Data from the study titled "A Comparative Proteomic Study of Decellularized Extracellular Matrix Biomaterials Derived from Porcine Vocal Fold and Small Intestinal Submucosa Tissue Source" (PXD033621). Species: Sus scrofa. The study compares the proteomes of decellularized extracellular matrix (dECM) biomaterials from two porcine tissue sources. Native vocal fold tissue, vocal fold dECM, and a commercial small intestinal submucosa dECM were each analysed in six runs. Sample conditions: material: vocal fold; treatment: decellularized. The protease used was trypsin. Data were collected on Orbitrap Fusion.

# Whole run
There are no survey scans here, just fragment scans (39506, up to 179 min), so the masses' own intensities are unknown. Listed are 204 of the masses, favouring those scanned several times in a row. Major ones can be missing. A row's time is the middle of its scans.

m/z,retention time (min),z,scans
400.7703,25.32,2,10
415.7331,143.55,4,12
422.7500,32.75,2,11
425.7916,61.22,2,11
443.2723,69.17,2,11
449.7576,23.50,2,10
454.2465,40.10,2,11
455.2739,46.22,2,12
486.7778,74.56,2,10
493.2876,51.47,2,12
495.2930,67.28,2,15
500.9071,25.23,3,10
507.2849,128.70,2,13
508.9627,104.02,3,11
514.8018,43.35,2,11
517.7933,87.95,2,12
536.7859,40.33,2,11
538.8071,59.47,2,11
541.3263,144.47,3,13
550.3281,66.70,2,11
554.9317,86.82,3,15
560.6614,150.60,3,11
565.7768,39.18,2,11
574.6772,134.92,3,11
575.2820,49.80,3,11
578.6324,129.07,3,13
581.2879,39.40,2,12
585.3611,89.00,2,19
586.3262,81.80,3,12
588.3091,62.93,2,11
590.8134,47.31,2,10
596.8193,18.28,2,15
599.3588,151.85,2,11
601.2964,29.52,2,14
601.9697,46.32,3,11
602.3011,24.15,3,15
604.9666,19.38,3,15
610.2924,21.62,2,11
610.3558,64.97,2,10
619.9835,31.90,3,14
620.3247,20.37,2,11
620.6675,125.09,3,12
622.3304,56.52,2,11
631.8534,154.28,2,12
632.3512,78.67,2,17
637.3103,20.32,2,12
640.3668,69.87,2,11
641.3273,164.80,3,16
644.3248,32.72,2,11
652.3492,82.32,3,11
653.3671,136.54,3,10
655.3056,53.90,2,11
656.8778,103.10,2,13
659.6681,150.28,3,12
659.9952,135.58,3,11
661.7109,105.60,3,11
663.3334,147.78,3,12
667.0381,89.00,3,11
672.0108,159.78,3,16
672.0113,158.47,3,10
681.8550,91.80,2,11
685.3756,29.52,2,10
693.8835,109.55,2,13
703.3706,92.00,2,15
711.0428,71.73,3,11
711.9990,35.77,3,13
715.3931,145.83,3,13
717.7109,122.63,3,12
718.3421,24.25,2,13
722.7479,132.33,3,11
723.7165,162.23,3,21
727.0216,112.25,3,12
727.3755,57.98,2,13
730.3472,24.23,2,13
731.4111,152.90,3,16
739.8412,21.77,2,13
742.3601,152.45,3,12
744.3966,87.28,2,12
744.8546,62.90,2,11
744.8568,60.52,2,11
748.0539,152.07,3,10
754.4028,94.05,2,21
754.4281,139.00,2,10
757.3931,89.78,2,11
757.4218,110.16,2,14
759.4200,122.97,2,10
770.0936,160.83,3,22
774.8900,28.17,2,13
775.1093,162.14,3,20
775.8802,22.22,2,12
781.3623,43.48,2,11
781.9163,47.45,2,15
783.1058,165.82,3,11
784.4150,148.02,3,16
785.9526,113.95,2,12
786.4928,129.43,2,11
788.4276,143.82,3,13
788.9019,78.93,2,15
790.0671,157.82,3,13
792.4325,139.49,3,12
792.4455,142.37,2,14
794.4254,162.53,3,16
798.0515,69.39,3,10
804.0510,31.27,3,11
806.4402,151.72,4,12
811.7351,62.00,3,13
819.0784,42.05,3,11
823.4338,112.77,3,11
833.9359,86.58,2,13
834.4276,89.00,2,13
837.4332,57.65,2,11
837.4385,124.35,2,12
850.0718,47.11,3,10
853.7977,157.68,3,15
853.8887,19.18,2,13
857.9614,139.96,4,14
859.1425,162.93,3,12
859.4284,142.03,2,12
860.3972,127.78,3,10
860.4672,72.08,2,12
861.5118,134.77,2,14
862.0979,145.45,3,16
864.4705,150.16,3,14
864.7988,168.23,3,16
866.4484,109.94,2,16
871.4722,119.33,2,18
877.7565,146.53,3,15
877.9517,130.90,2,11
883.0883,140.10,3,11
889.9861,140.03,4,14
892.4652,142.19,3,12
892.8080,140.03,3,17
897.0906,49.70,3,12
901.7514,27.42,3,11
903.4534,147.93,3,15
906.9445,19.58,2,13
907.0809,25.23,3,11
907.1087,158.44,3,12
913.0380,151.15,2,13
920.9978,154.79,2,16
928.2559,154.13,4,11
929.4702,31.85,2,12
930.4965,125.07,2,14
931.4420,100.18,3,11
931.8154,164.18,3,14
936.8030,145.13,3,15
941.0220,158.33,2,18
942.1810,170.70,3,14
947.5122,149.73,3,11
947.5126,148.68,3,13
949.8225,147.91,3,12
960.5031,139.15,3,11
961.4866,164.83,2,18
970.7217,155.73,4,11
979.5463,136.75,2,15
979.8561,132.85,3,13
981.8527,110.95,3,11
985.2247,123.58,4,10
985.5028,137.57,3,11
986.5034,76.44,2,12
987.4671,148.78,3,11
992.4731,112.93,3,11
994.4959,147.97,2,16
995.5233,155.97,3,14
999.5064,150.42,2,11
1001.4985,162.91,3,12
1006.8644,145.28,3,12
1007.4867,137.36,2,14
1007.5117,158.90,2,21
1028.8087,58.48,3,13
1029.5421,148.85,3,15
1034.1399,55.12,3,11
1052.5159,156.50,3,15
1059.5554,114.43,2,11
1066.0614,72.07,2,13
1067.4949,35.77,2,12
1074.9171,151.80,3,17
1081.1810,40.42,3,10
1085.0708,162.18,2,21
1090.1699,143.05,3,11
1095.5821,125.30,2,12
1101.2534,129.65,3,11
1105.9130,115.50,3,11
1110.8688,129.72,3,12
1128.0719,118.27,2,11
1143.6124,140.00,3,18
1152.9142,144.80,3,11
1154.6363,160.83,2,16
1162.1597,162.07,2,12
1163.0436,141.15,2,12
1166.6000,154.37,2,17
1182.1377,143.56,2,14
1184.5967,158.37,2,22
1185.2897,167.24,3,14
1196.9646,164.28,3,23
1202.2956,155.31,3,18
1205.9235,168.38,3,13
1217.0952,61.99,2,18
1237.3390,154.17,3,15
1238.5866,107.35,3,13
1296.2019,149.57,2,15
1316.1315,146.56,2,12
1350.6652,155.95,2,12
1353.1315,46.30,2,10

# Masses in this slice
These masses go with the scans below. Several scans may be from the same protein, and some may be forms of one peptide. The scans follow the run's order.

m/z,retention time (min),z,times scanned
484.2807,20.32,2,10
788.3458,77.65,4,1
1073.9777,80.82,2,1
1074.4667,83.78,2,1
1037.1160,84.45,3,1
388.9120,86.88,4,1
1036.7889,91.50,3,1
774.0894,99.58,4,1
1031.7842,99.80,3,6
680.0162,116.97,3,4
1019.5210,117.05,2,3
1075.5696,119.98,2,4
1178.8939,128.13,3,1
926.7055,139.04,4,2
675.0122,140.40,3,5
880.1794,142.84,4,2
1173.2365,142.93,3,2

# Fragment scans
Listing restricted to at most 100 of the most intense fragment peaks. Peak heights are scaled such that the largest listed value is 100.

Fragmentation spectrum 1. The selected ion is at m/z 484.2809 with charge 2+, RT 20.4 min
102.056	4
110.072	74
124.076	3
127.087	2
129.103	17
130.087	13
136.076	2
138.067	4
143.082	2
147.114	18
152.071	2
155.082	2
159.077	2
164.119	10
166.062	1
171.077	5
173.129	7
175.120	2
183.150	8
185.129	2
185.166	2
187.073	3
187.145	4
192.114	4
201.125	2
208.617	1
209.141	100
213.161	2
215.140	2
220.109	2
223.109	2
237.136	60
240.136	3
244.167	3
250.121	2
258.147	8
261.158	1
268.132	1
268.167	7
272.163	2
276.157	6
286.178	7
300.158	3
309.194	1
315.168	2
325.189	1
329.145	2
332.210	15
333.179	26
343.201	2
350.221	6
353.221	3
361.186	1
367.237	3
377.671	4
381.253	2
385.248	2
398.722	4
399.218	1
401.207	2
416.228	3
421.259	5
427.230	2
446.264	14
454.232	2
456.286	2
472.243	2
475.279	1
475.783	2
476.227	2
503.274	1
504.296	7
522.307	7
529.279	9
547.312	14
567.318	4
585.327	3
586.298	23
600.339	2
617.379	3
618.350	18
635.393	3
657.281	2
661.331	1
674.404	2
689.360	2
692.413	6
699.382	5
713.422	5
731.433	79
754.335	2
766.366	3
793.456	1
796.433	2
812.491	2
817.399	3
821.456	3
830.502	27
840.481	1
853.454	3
Proposed peptide: HVLATLGEK
Match confidence: 0.99
Source protein: Myosin light chain 1/3, skeletal muscle isoform (A0A8D0QDI6)
Identified fragments:
- 102.06: immonium E
- 110.07: immonium H
- 129.10: y1-H2O
- 130.09: y1-NH3
- 147.11: y1
- 159.08: int GE-CO
- 185.13: int LA
- 185.17: int VL-CO
- 187.07: int GE
- 187.15: int TL-CO
- 209.14: a2
- 213.16: int VL
- 215.14: int TL
- 237.14: b2
- 258.15: y2-H2O
- 268.17: int LAT-H2O
- 272.16: int TLG
- 276.16: y2
- 286.18: int LAT
- 300.16: int LGE
- 309.19: b6-H2O^2
- 315.17: y3-H2O
- 332.21: b3-H2O
- 333.18: y3
- 343.20: int ATLG
- 350.22: b3
- 385.25: int VLAT
- 401.21: int TLGE
- 421.26: b4
- 446.26: y4
- 475.28: precursor-H2O^2
- 504.30: b5-H2O
- 522.31: b5
- 547.31: y5
- 600.34: y6-H2O
- 617.38: b6-H2O
- 618.35: y6
- 635.39: b6
- 674.40: b7-H2O
- 692.41: b7
- 713.42: y7-H2O
- 731.43: y7
- 812.49: y8-H2O
- 821.46: b8
- 830.50: y8

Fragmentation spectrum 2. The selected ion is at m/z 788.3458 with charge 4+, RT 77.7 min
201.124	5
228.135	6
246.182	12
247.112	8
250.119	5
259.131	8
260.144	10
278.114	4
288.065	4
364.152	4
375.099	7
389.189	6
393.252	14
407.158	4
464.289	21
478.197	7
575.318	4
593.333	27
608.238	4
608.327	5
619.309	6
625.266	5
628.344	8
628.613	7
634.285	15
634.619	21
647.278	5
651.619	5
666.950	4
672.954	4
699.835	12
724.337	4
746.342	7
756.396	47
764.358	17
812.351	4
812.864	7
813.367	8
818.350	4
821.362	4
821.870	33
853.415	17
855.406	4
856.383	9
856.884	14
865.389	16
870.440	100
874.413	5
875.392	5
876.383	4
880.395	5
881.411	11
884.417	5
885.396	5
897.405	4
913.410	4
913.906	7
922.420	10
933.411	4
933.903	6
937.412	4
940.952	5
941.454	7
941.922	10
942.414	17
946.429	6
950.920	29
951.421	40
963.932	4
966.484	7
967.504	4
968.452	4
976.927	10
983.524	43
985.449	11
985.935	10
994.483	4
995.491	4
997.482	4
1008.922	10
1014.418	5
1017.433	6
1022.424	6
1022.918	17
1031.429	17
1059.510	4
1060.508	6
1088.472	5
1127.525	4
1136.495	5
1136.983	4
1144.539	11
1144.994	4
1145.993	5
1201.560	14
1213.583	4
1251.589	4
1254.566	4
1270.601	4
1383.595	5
Proposed peptide: (ac)-M(ox)KEEEVEALMAGQEDSNGC(cm)INYEAFVK
Match confidence: 0.70
Other contenders: (ac)-MKEEEVEALM(ox)AGQEDSNGC(cm)INYEAFVK [0.15]; something unlisted [0.15]
Source protein: Myosin light chain 1/3, skeletal muscle isoform (A0A8D0QDI6)
Identified fragments (first sequence):
- 246.18: y2
- 364.15: int YEA
- 393.25: y3
- 407.16: int NYE
- 464.29: y4
- 478.20: int NYEA
- 575.32: y5-H2O
- 593.33: y5
- 756.40: y6
- 853.42: y7-NH3
- 870.44: y7
- 983.52: y8
- 1008.92: y18-NH3^2
- 1017.43: y18^2
- 1144.54: y9
- 1201.56: y10

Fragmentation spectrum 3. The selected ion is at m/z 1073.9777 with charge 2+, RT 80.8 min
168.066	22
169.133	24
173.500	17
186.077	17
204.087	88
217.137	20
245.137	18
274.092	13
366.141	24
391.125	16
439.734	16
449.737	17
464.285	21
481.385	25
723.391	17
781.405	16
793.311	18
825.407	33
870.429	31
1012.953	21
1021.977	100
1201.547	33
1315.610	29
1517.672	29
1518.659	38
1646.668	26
Proposed peptide: LMAGQEDSNGC(cm)INYEAFVK
Match confidence: 0.90
Source protein: Myosin light chain 1/3, skeletal muscle isoform (A0A8D0QDI6)
Identified fragments:
- 217.14: a2
- 245.14: b2
- 464.29: y4
- 870.43: y7
- 1201.55: y10
- 1315.61: y11
- 1517.67: y13
- 1646.67: y14

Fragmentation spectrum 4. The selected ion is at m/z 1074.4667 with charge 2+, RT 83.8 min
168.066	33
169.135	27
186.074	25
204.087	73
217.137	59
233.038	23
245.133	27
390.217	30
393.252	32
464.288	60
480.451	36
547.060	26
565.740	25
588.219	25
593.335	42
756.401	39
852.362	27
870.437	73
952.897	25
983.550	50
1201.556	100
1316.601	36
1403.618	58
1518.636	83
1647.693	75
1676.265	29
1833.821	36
Against scan 3, the neutral mass is about 0.98 Da heavier. The peaks in common include scan 3's b2, y4, y7 and y10. Shifted by that mass: that scan's y11 to 1316.60, y13 to 1518.64.
Proposed peptide: LMAGQEDSN(deam)GC(cm)INYEAFVK
Match confidence: 0.98
Source protein: Myosin light chain 1/3, skeletal muscle isoform (A0A8D0QDI6)
Identified fragments:
- 217.14: a2
- 245.13: b2
- 393.25: y3
- 464.29: y4
- 593.34: y5
- 756.40: y6
- 870.44: y7
- 1201.56: y10
- 1316.60: y11
- 1403.62: y12
- 1518.64: y13
- 1647.69: y14

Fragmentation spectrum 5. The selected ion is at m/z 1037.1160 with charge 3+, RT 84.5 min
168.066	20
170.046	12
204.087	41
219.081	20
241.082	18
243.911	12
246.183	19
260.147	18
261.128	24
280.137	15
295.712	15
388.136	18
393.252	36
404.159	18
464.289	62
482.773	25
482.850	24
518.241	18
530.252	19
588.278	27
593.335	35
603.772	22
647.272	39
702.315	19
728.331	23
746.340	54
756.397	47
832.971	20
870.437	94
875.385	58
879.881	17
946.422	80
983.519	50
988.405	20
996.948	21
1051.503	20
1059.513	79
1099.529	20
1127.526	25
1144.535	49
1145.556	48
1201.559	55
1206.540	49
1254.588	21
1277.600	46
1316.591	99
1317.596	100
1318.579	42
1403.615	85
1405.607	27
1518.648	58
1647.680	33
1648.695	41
Relative to scan 4, the neutral mass is about 961.41 Da heavier. Recurring here: that scan's y5, y6, y7, y10, y11, y12, y13 and y14. Shifted by that mass: scan 4's b2 to 1206.54 (b10 here).
Proposed peptide: MKEEEVEALM(ox)AGQEDSN(deam)GC(cm)INYEAFVK
Match confidence: 0.99
Source protein: Myosin light chain 1/3, skeletal muscle isoform (A0A8D0QDI6)
Identified fragments:
- 219.08: int M(ox)A
- 246.18: y2
- 260.15: b2
- 261.13: int LM(ox)
- 388.14: int EEE
- 393.25: y3
- 404.16: int M(ox)AGQ
- 464.29: y4
- 530.25: b9^2
- 593.34: y5
- 603.77: b10^2
- 647.27: b5
- 702.32: y12^2
- 728.33: b6-H2O
- 746.34: b6
- 756.40: y6
- 870.44: y7
- 875.39: b7
- 946.42: b8
- 983.52: y8
- 1059.51: b9
- 1127.53: y9-NH3
- 1144.54: y9
- 1201.56: y10
- 1206.54: b10
- 1277.60: b11
- 1316.59: y11
- 1317.60: b12-NH3
- 1403.62: y12
- 1518.65: y13
- 1647.68: y14
- 1648.70: y14 13C

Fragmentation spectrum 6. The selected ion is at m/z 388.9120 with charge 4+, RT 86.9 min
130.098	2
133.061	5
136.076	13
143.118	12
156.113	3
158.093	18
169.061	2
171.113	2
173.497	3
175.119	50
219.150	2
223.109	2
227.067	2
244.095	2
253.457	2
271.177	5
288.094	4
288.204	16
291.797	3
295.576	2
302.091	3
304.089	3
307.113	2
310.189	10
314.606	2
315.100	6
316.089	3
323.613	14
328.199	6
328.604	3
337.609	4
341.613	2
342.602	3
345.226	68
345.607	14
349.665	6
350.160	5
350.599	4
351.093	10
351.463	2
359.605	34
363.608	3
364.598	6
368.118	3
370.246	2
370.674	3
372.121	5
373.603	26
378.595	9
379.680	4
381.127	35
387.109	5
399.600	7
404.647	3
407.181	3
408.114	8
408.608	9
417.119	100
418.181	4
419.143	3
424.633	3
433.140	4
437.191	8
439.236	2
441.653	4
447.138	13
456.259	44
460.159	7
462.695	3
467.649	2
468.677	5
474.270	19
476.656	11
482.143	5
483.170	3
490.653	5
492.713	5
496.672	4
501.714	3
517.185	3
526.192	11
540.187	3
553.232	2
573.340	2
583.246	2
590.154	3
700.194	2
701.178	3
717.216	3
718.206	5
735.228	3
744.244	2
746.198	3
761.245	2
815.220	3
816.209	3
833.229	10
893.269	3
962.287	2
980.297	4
Proposed peptide: DQGSYEDFVEGLR + a calcium ion in place of two protons (+37.947 Da) (site open)
Match confidence: 0.90
Source protein: Myosin light chain 1/3, skeletal muscle isoform (A0A8D0QDI6)
Identified fragments:
- 136.08: immonium Y
- 158.09: y1-NH3
- 175.12: y1
- 227.07: b2-NH3
- 244.10: b2
- 271.18: y2-NH3
- 288.20: y2
- 328.20: y3-NH3
- 345.23: y3
- 456.26: y4-H2O
- 474.27: y4
- 492.71: y8-H2O^2
- 501.71: y8^2
- 573.34: y5
- 583.25: y9^2
- 700.19: b6-H2O
- 701.18: b6-NH3
- 718.21: b6
- 815.22: b7-H2O
- 816.21: b7-NH3
- 833.23: b7
- 962.29: b8-H2O
- 980.30: b8

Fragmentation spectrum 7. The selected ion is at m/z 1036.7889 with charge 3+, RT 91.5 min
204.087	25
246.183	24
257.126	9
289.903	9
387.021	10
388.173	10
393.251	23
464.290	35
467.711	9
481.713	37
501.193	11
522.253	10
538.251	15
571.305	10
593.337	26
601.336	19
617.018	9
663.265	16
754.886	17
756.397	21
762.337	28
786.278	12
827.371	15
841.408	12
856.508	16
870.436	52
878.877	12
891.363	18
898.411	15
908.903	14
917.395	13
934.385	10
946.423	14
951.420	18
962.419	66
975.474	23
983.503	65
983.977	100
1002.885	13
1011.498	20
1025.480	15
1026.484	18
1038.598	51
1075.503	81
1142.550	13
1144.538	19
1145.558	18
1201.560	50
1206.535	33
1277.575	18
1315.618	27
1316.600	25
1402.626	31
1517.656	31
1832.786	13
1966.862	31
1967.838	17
Against scan 5, this peptide measures about 0.98 Da lighter. The peaks in common include scan 5's y2, y3, y4, y5, y6, y7, y9 and y10. Moved by the same mass: scan 5's y11 to 1315.62, y12 to 1402.63, y13 to 1517.66.
Proposed peptide: M(ox)KEEEVEALMAGQEDSNGC(cm)INYEAFVK
Match confidence: 0.99
Source protein: Myosin light chain 1/3, skeletal muscle isoform (A0A8D0QDI6)
Identified fragments:
- 246.18: y2
- 257.13: int AGQ
- 393.25: y3
- 464.29: y4
- 481.71: b8^2
- 538.25: b9^2
- 593.34: y5
- 663.27: b5
- 756.40: y6
- 762.34: b6
- 870.44: y7
- 878.88: y15-H2O^2
- 891.36: b7
- 962.42: b8
- 1011.50: b9-CH4SO
- 1075.50: b9
- 1142.55: b10-CH4SO
- 1144.54: y9
- 1201.56: y10
- 1206.54: b10
- 1277.58: b11
- 1315.62: y11
- 1316.60: b12-H2O
- 1402.63: y12
- 1517.66: y13

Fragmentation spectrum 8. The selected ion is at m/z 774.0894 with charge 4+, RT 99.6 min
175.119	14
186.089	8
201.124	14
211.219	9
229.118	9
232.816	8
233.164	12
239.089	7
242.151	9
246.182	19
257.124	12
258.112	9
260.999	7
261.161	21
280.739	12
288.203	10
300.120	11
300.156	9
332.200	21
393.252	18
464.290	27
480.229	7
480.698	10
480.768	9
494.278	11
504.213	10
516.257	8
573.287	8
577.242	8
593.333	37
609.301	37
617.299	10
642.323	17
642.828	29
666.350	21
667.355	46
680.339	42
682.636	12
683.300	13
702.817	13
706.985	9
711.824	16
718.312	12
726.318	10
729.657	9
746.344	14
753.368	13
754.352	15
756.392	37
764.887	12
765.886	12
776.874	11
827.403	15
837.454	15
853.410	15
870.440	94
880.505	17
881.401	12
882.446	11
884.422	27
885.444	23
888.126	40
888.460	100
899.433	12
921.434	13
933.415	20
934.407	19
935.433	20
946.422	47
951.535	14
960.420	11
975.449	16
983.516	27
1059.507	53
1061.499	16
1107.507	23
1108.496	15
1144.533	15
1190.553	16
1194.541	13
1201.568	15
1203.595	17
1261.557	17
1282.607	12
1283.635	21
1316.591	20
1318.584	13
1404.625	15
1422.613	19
Relative to scan 5, the neutral mass is about 16.00 Da lighter. Recurring here: that scan's y4, y5, y6, y7, y8, y9, y10 and y11. Shifted by that mass: scan 5's b10 to 1190.55.
Proposed peptide: MKEEEVEALMAGQEDSN(deam)GC(cm)INYEAFVK
Match confidence: 0.85
Other contenders: something unlisted [0.15]
Source protein: Myosin light chain 1/3, skeletal muscle isoform (A0A8D0QDI6)
Identified fragments:
- 186.09: b3-H2O^2
- 246.18: y2
- 257.12: int AGQ
- 300.16: int VEA
- 393.25: y3
- 464.29: y4
- 593.33: y5
- 746.34: b6
- 756.39: y6
- 853.41: y7-NH3
- 870.44: y7
- 946.42: b8
- 983.52: y8
- 1059.51: b9
- 1144.53: y9
- 1190.55: b10
- 1201.57: y10
- 1316.59: y11

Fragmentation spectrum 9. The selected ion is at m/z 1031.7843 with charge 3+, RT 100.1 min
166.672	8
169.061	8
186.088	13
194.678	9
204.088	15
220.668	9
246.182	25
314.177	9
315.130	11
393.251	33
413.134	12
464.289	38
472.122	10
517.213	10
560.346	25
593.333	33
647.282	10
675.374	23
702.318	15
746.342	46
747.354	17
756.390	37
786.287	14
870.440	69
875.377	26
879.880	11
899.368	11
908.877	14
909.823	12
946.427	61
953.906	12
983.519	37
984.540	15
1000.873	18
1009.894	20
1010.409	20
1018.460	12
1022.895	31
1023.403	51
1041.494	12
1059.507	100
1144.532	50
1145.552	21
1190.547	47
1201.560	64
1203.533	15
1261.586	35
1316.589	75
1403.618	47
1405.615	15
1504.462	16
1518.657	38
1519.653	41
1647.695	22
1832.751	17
The same neutral mass as scan 8, at another charge. Shared peaks include that scan's y4, y5, y6, y7, y8, y9, y10 and y11.
Proposed peptide: MKEEEVEALMAGQEDSN(deam)GC(cm)INYEAFVK
Match confidence: 0.99
Source protein: Myosin light chain 1/3, skeletal muscle isoform (A0A8D0QDI6)
Identified fragments:
- 186.09: int GQ
- 246.18: y2
- 315.13: b5-H2O^2
- 393.25: y3
- 464.29: y4
- 593.33: y5
- 647.28: b5
- 702.32: y12^2
- 746.34: b6
- 756.39: y6
- 870.44: y7
- 875.38: b7
- 946.43: b8
- 983.52: y8
- 1041.49: b9-H2O
- 1059.51: b9
- 1144.53: y9
- 1190.55: b10
- 1201.56: y10
- 1261.59: b11
- 1316.59: y11
- 1403.62: y12
- 1518.66: y13
- 1519.65: y13 13C
- 1647.70: y14
- 1832.75: y16

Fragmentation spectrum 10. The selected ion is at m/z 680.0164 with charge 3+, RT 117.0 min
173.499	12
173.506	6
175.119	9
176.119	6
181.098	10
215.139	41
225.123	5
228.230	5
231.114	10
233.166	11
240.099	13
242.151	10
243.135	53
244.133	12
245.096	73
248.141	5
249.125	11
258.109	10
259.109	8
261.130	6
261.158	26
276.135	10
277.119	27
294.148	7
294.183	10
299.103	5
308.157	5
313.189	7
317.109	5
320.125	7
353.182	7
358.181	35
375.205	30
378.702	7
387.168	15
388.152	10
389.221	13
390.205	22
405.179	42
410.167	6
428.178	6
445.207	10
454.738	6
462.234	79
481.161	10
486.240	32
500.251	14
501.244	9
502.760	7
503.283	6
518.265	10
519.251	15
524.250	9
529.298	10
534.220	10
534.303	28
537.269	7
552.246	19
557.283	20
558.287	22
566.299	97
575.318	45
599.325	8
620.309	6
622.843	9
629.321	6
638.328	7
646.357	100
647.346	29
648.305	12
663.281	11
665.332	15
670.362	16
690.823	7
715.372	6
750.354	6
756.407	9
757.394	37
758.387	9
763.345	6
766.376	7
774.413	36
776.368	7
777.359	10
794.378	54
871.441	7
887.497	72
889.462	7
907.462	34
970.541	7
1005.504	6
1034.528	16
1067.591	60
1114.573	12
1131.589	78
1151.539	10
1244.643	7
Proposed peptide: IEFEQFLPM(ox)LQAISNNK
Match confidence: 0.99
Source protein: Myosin light chain 1/3, skeletal muscle isoform (A0A8D0QDI6)
Identified fragments:
- 215.14: a2
- 225.12: b2-H2O
- 240.10: int EQ-H2O
- 242.15: int LQ
- 243.14: b2
- 244.13: y2-NH3
- 245.10: int PM(ox)
- 248.14: int QF-CO
- 249.13: int EF-CO
- 258.11: int EQ
- 259.11: int EF-H2O
- 261.13: int M(ox)L
- 261.16: y2
- 276.14: int QF
- 277.12: int EF
- 313.19: int LQA
- 358.18: y3-NH3
- 375.21: y3
- 378.70: y7-H2O^2
- 387.17: int FEQ-H2O
- 389.22: int QFL
- 390.21: b3
- 405.18: int FEQ
- 445.21: y4-NH3
- 462.23: y4
- 486.24: int PM(ox)LQ
- 501.24: b4-H2O
- 518.27: int EQFL
- 519.25: b4
- 534.22: int EFEQ
- 534.30: y10-CH4SO^2
- 552.25: int FEQF
- 557.28: y10-H2O^2
- 558.29: y5-NH3
- 566.30: y10^2
- 575.32: y5
- 622.84: y11^2
- 629.32: y6-NH3
- 646.36: y6
- 670.36: int PM(ox)LQAI
- 756.41: y7-H2O
- 757.39: y7-NH3
- 774.41: y7
- 776.37: b6-H2O
- 777.36: b6-NH3
- 794.38: b6
- 887.50: y8
- 889.46: b7-H2O
- 907.46: b7
- 970.54: y9-CH4SO
- 1034.53: y9
- 1067.59: y10-CH4SO
- 1114.57: y10-NH3
- 1131.59: y10
- 1151.54: b9

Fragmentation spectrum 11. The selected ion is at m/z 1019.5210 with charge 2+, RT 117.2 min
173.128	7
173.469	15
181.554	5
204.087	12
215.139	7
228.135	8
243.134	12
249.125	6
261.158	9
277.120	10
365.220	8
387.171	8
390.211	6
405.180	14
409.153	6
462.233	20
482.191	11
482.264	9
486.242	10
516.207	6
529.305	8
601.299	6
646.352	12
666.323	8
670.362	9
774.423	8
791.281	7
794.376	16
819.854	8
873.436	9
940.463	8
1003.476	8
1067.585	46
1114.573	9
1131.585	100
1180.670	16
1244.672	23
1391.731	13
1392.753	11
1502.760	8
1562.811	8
Same neutral mass as scan 10, in a different charge state and at about the same time. Shared peaks include scan 10's b2, b6, y2, y4, y6, y7 and y10.
Proposed peptide: IEFEQFLPM(ox)LQAISNNK
Match confidence: 0.99
Source protein: Myosin light chain 1/3, skeletal muscle isoform (A0A8D0QDI6)
Identified fragments:
- 215.14: a2
- 243.13: b2
- 249.13: int EF-CO
- 261.16: y2
- 277.12: int EF
- 405.18: int FEQ
- 462.23: y4
- 486.24: int PM(ox)LQ
- 646.35: y6
- 670.36: int PM(ox)LQAI
- 774.42: y7
- 794.38: b6
- 1067.59: y10-CH4SO
- 1114.57: y10-NH3
- 1131.59: y10
- 1180.67: y11-CH4SO
- 1244.67: y11
- 1391.73: y12
- 1502.76: y13-NH3

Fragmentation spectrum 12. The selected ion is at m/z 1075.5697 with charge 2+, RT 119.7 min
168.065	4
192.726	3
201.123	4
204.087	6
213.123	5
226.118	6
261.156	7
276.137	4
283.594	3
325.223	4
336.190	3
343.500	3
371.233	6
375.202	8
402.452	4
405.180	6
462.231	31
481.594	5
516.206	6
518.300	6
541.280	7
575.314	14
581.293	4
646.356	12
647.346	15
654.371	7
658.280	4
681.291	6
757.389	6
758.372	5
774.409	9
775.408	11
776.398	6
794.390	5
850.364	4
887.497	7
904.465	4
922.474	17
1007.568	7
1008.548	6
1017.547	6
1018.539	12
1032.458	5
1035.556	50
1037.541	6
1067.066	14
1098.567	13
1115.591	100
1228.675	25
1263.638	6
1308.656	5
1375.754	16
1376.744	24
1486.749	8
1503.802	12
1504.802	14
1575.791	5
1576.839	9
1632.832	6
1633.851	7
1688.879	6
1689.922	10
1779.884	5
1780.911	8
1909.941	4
Compared with scan 11, the neutral mass is about 112.10 Da heavier. Recurring here: scan 11's y2, y4, y6 and y7. Shifted by that mass: scan 11's y12 to 1503.80 (y13 here).
Proposed peptide: KIEFEQFLPMLQAISNNK
Match confidence: 0.99
Source protein: Myosin light chain 1/3, skeletal muscle isoform (A0A8D0QDI6)
Identified fragments:
- 201.12: int IS
- 261.16: y2
- 276.14: int QF
- 371.23: b3
- 375.20: y3
- 405.18: int FEQ
- 462.23: y4
- 518.30: b4
- 541.28: int PMLQA
- 575.31: y5
- 646.36: y6
- 647.35: b5
- 654.37: int PMLQAI
- 757.39: b6-H2O
- 758.37: b6-NH3
- 774.41: y7
- 775.41: b6
- 887.50: y8
- 904.47: b7-H2O
- 922.47: b7
- 1017.55: b8-H2O
- 1018.54: y9
- 1035.56: b8
- 1067.07: precursor-NH3^2
- 1098.57: y10-NH3
- 1115.59: y10
- 1228.68: y11
- 1263.64: b10
- 1375.75: y12
- 1376.74: b11
- 1486.75: b12-H2O
- 1503.80: y13
- 1504.80: b12
- 1632.83: y14
- 1688.88: b14
- 1779.88: y15

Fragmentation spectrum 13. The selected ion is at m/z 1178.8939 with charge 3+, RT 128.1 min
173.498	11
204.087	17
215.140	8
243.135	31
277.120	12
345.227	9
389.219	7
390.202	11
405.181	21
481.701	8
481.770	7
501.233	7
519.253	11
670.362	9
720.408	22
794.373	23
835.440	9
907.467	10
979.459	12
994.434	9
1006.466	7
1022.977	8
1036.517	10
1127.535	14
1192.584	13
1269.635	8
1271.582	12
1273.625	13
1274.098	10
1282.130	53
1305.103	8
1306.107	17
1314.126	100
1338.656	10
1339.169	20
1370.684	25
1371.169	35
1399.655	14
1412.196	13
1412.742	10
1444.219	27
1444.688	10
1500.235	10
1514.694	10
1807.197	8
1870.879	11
Proposed peptide: IEFEQFLPM(ox)LQAISNNKDQGSYEDFVEGLR selected as M+1
Match confidence: 0.70
Other contenders: IEFEQFLPM(ox)LQ(deam)AISNNKDQGSYEDFVEGLR [0.10]; IEFEQFLP(ox)MLQ(deam)AISNNKDQGSYEDFVEGLR [0.05]; something unlisted [0.15]
Source protein: Myosin light chain 1/3, skeletal muscle isoform (A0A8D0QDI6)
Identified fragments (first sequence):
- 215.14: a2
- 243.14: b2
- 277.12: int EF
- 345.23: y3
- 389.22: int QFL
- 390.20: b3
- 405.18: int FEQ
- 501.23: b4-H2O
- 519.25: b4
- 670.36: int PM(ox)LQAI
- 720.41: y6
- 794.37: b6
- 835.44: y7
- 907.47: b7
- 979.46: y17^2
- 1127.54: y9
- 1271.58: y11
- 1282.13: y23-CH4SO^2
- 1305.10: y23-H2O^2
- 1314.13: y23^2
- 1370.68: y24^2
- 1399.66: y12
- 1444.22: y25^2
- 1514.69: y13
- 1870.88: y16

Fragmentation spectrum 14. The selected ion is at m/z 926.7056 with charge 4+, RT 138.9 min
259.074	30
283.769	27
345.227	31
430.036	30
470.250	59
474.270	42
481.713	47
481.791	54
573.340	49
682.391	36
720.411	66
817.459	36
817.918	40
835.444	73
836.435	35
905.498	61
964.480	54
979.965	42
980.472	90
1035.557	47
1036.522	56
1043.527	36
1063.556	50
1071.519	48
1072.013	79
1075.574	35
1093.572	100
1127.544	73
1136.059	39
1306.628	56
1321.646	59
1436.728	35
Proposed peptide: K(cm)IEFEQFLPMLQAISNNKDQGSYEDFVEGLR
Match confidence: 0.35
Other contenders: something unlisted [0.65]
Source protein: Myosin light chain 1/3, skeletal muscle isoform (A0A8D0QDI6), if the peptide is right
Identified fragments:
- 345.23: y3
- 470.25: int PMLQ
- 474.27: y4
- 573.34: y5
- 720.41: y6
- 835.44: y7
- 964.48: y8
- 980.47: b7
- 1043.53: y27^3
- 1071.52: y19^2
- 1072.01: y19^2 13C
- 1093.57: b8
- 1127.54: y9
- 1321.65: b10

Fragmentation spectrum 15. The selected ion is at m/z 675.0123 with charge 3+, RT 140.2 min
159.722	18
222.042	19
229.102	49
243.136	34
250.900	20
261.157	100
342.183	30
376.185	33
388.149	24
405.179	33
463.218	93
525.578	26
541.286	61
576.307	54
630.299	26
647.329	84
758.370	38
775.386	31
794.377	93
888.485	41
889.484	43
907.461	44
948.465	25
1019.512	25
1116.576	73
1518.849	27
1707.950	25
Compared with scan 10, the neutral mass is about 15.01 Da lighter. Shared peaks include scan 10's b2, b6, b7 and y2. Shifted by that mass: scan 10's y10 to 1116.58.
Proposed peptide: IEFEQFLPMLQAISN(deam)NK
Match confidence: 0.95
Source protein: Myosin light chain 1/3, skeletal muscle isoform (A0A8D0QDI6)
Identified fragments:
- 229.10: int PM
- 243.14: b2
- 261.16: y2
- 376.19: y3
- 405.18: int FEQ
- 463.22: y4
- 541.29: int PMLQA
- 576.31: y5
- 758.37: y7-NH3
- 794.38: b6
- 888.49: y8
- 889.48: y8 13C
- 907.46: b7
- 1116.58: y10

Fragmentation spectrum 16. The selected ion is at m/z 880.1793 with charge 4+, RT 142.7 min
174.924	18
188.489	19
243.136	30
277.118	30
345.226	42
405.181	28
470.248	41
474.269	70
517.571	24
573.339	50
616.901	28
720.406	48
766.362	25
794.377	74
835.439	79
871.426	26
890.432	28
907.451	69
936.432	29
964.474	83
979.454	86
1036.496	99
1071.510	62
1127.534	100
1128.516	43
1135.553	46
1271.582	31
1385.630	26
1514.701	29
Relative to scan 10, the neutral mass is about 1479.66 Da heavier. The peaks in common include that scan's b2, b6 and b7.
Proposed peptide: IEFEQFLPMLQAISNNKDQGSYEDFVEGLR
Match confidence: 0.99
Source protein: Myosin light chain 1/3, skeletal muscle isoform (A0A8D0QDI6)
Identified fragments:
- 243.14: b2
- 277.12: int EF
- 345.23: y3
- 405.18: int FEQ
- 470.25: int PMLQ
- 474.27: y4
- 573.34: y5
- 720.41: y6
- 794.38: b6
- 835.44: y7
- 890.43: b7-NH3
- 907.45: b7
- 964.47: y8
- 979.45: y17^2
- 1071.51: y19^2
- 1127.53: y9
- 1135.55: b9
- 1271.58: y11
- 1514.70: y13

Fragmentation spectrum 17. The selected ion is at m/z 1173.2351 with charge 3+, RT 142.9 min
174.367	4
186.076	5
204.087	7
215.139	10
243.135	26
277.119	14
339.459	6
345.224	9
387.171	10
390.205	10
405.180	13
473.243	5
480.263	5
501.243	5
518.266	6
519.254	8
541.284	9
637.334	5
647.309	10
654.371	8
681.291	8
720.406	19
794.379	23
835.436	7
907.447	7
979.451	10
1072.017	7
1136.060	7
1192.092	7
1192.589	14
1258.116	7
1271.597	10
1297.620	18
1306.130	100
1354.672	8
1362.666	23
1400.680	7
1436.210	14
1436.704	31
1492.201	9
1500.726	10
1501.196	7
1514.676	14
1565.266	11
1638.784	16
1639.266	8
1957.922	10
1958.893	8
Same neutral mass as scan 16, at another charge and at about the same time. Shared peaks include that scan's b6, b7, y3, y6, y7, y11, y13 and y17^2.
Proposed peptide: IEFEQFLPMLQAISNNKDQGSYEDFVEGLR
Match confidence: 0.90
Source protein: Myosin light chain 1/3, skeletal muscle isoform (A0A8D0QDI6)
Identified fragments:
- 215.14: a2
- 243.14: b2
- 277.12: int EF
- 345.22: y3
- 387.17: int FEQ-H2O
- 390.21: b3
- 405.18: int FEQ
- 501.24: b4-H2O
- 518.27: int EQFL
- 519.25: b4
- 541.28: int PMLQA
- 647.31: b5
- 654.37: int PMLQAI
- 720.41: y6
- 794.38: b6
- 835.44: y7
- 907.45: b7
- 979.45: y17^2
- 1192.09: y21^2
- 1192.59: y21^2 13C
- 1271.60: y11
- 1297.62: y23-NH3^2
- 1306.13: y23^2
- 1362.67: y24^2
- 1436.21: y25^2
- 1436.70: y25^2 13C
- 1514.68: y13
- 1957.92: y17

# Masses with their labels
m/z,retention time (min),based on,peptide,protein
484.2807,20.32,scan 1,HVLATLGEK,"Myosin light chain 1/3, skeletal muscle isoform (A0A8D0QDI6)"
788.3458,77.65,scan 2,(ac)-M(ox)KEEEVEALMAGQEDSNGC(cm)INYEAFVK (site uncertain),"Myosin light chain 1/3, skeletal muscle isoform (A0A8D0QDI6)"
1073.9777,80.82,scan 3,LMAGQEDSNGC(cm)INYEAFVK,"Myosin light chain 1/3, skeletal muscle isoform (A0A8D0QDI6)"
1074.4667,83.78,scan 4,LMAGQEDSN(deam)GC(cm)INYEAFVK,"Myosin light chain 1/3, skeletal muscle isoform (A0A8D0QDI6)"
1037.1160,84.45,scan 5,MKEEEVEALM(ox)AGQEDSN(deam)GC(cm)INYEAFVK,"Myosin light chain 1/3, skeletal muscle isoform (A0A8D0QDI6)"
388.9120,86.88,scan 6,DQGSYEDFVEGLR with a calcium ion in place of two protons (+37.947 Da); the site is not settled,"Myosin light chain 1/3, skeletal muscle isoform (A0A8D0QDI6)"
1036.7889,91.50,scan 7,M(ox)KEEEVEALMAGQEDSNGC(cm)INYEAFVK,"Myosin light chain 1/3, skeletal muscle isoform (A0A8D0QDI6)"
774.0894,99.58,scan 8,MKEEEVEALMAGQEDSN(deam)GC(cm)INYEAFVK,"Myosin light chain 1/3, skeletal muscle isoform (A0A8D0QDI6)"
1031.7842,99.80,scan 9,MKEEEVEALMAGQEDSN(deam)GC(cm)INYEAFVK,"Myosin light chain 1/3, skeletal muscle isoform (A0A8D0QDI6)"
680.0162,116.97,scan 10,IEFEQFLPM(ox)LQAISNNK,"Myosin light chain 1/3, skeletal muscle isoform (A0A8D0QDI6)"
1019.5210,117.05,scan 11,IEFEQFLPM(ox)LQAISNNK,"Myosin light chain 1/3, skeletal muscle isoform (A0A8D0QDI6)"
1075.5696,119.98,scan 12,KIEFEQFLPMLQAISNNK,"Myosin light chain 1/3, skeletal muscle isoform (A0A8D0QDI6)"
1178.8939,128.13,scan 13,IEFEQFLPM(ox)LQAISNNKDQGSYEDFVEGLR selected as M+1 (modification uncertain),"Myosin light chain 1/3, skeletal muscle isoform (A0A8D0QDI6)"
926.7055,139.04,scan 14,K(cm)IEFEQFLPMLQAISNNKDQGSYEDFVEGLR (only a guess),"Myosin light chain 1/3, skeletal muscle isoform (A0A8D0QDI6), if the peptide is right"
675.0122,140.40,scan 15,IEFEQFLPMLQAISN(deam)NK,"Myosin light chain 1/3, skeletal muscle isoform (A0A8D0QDI6)"
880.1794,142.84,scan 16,IEFEQFLPMLQAISNNKDQGSYEDFVEGLR,"Myosin light chain 1/3, skeletal muscle isoform (A0A8D0QDI6)"
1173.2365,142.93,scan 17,IEFEQFLPMLQAISNNKDQGSYEDFVEGLR,"Myosin light chain 1/3, skeletal muscle isoform (A0A8D0QDI6)"

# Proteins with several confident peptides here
- Scans 1, 2, 3, 4, 5, 6, 7, 8, 9, 10, 11, 12, 13, 15, 16 and 17: 7 peptides of Myosin light chain 1/3, skeletal muscle isoform (A0A8D0QDI6). These scans cover residues 110-140 and 157-192 of its 197 residues. Scan 14 may belong here too.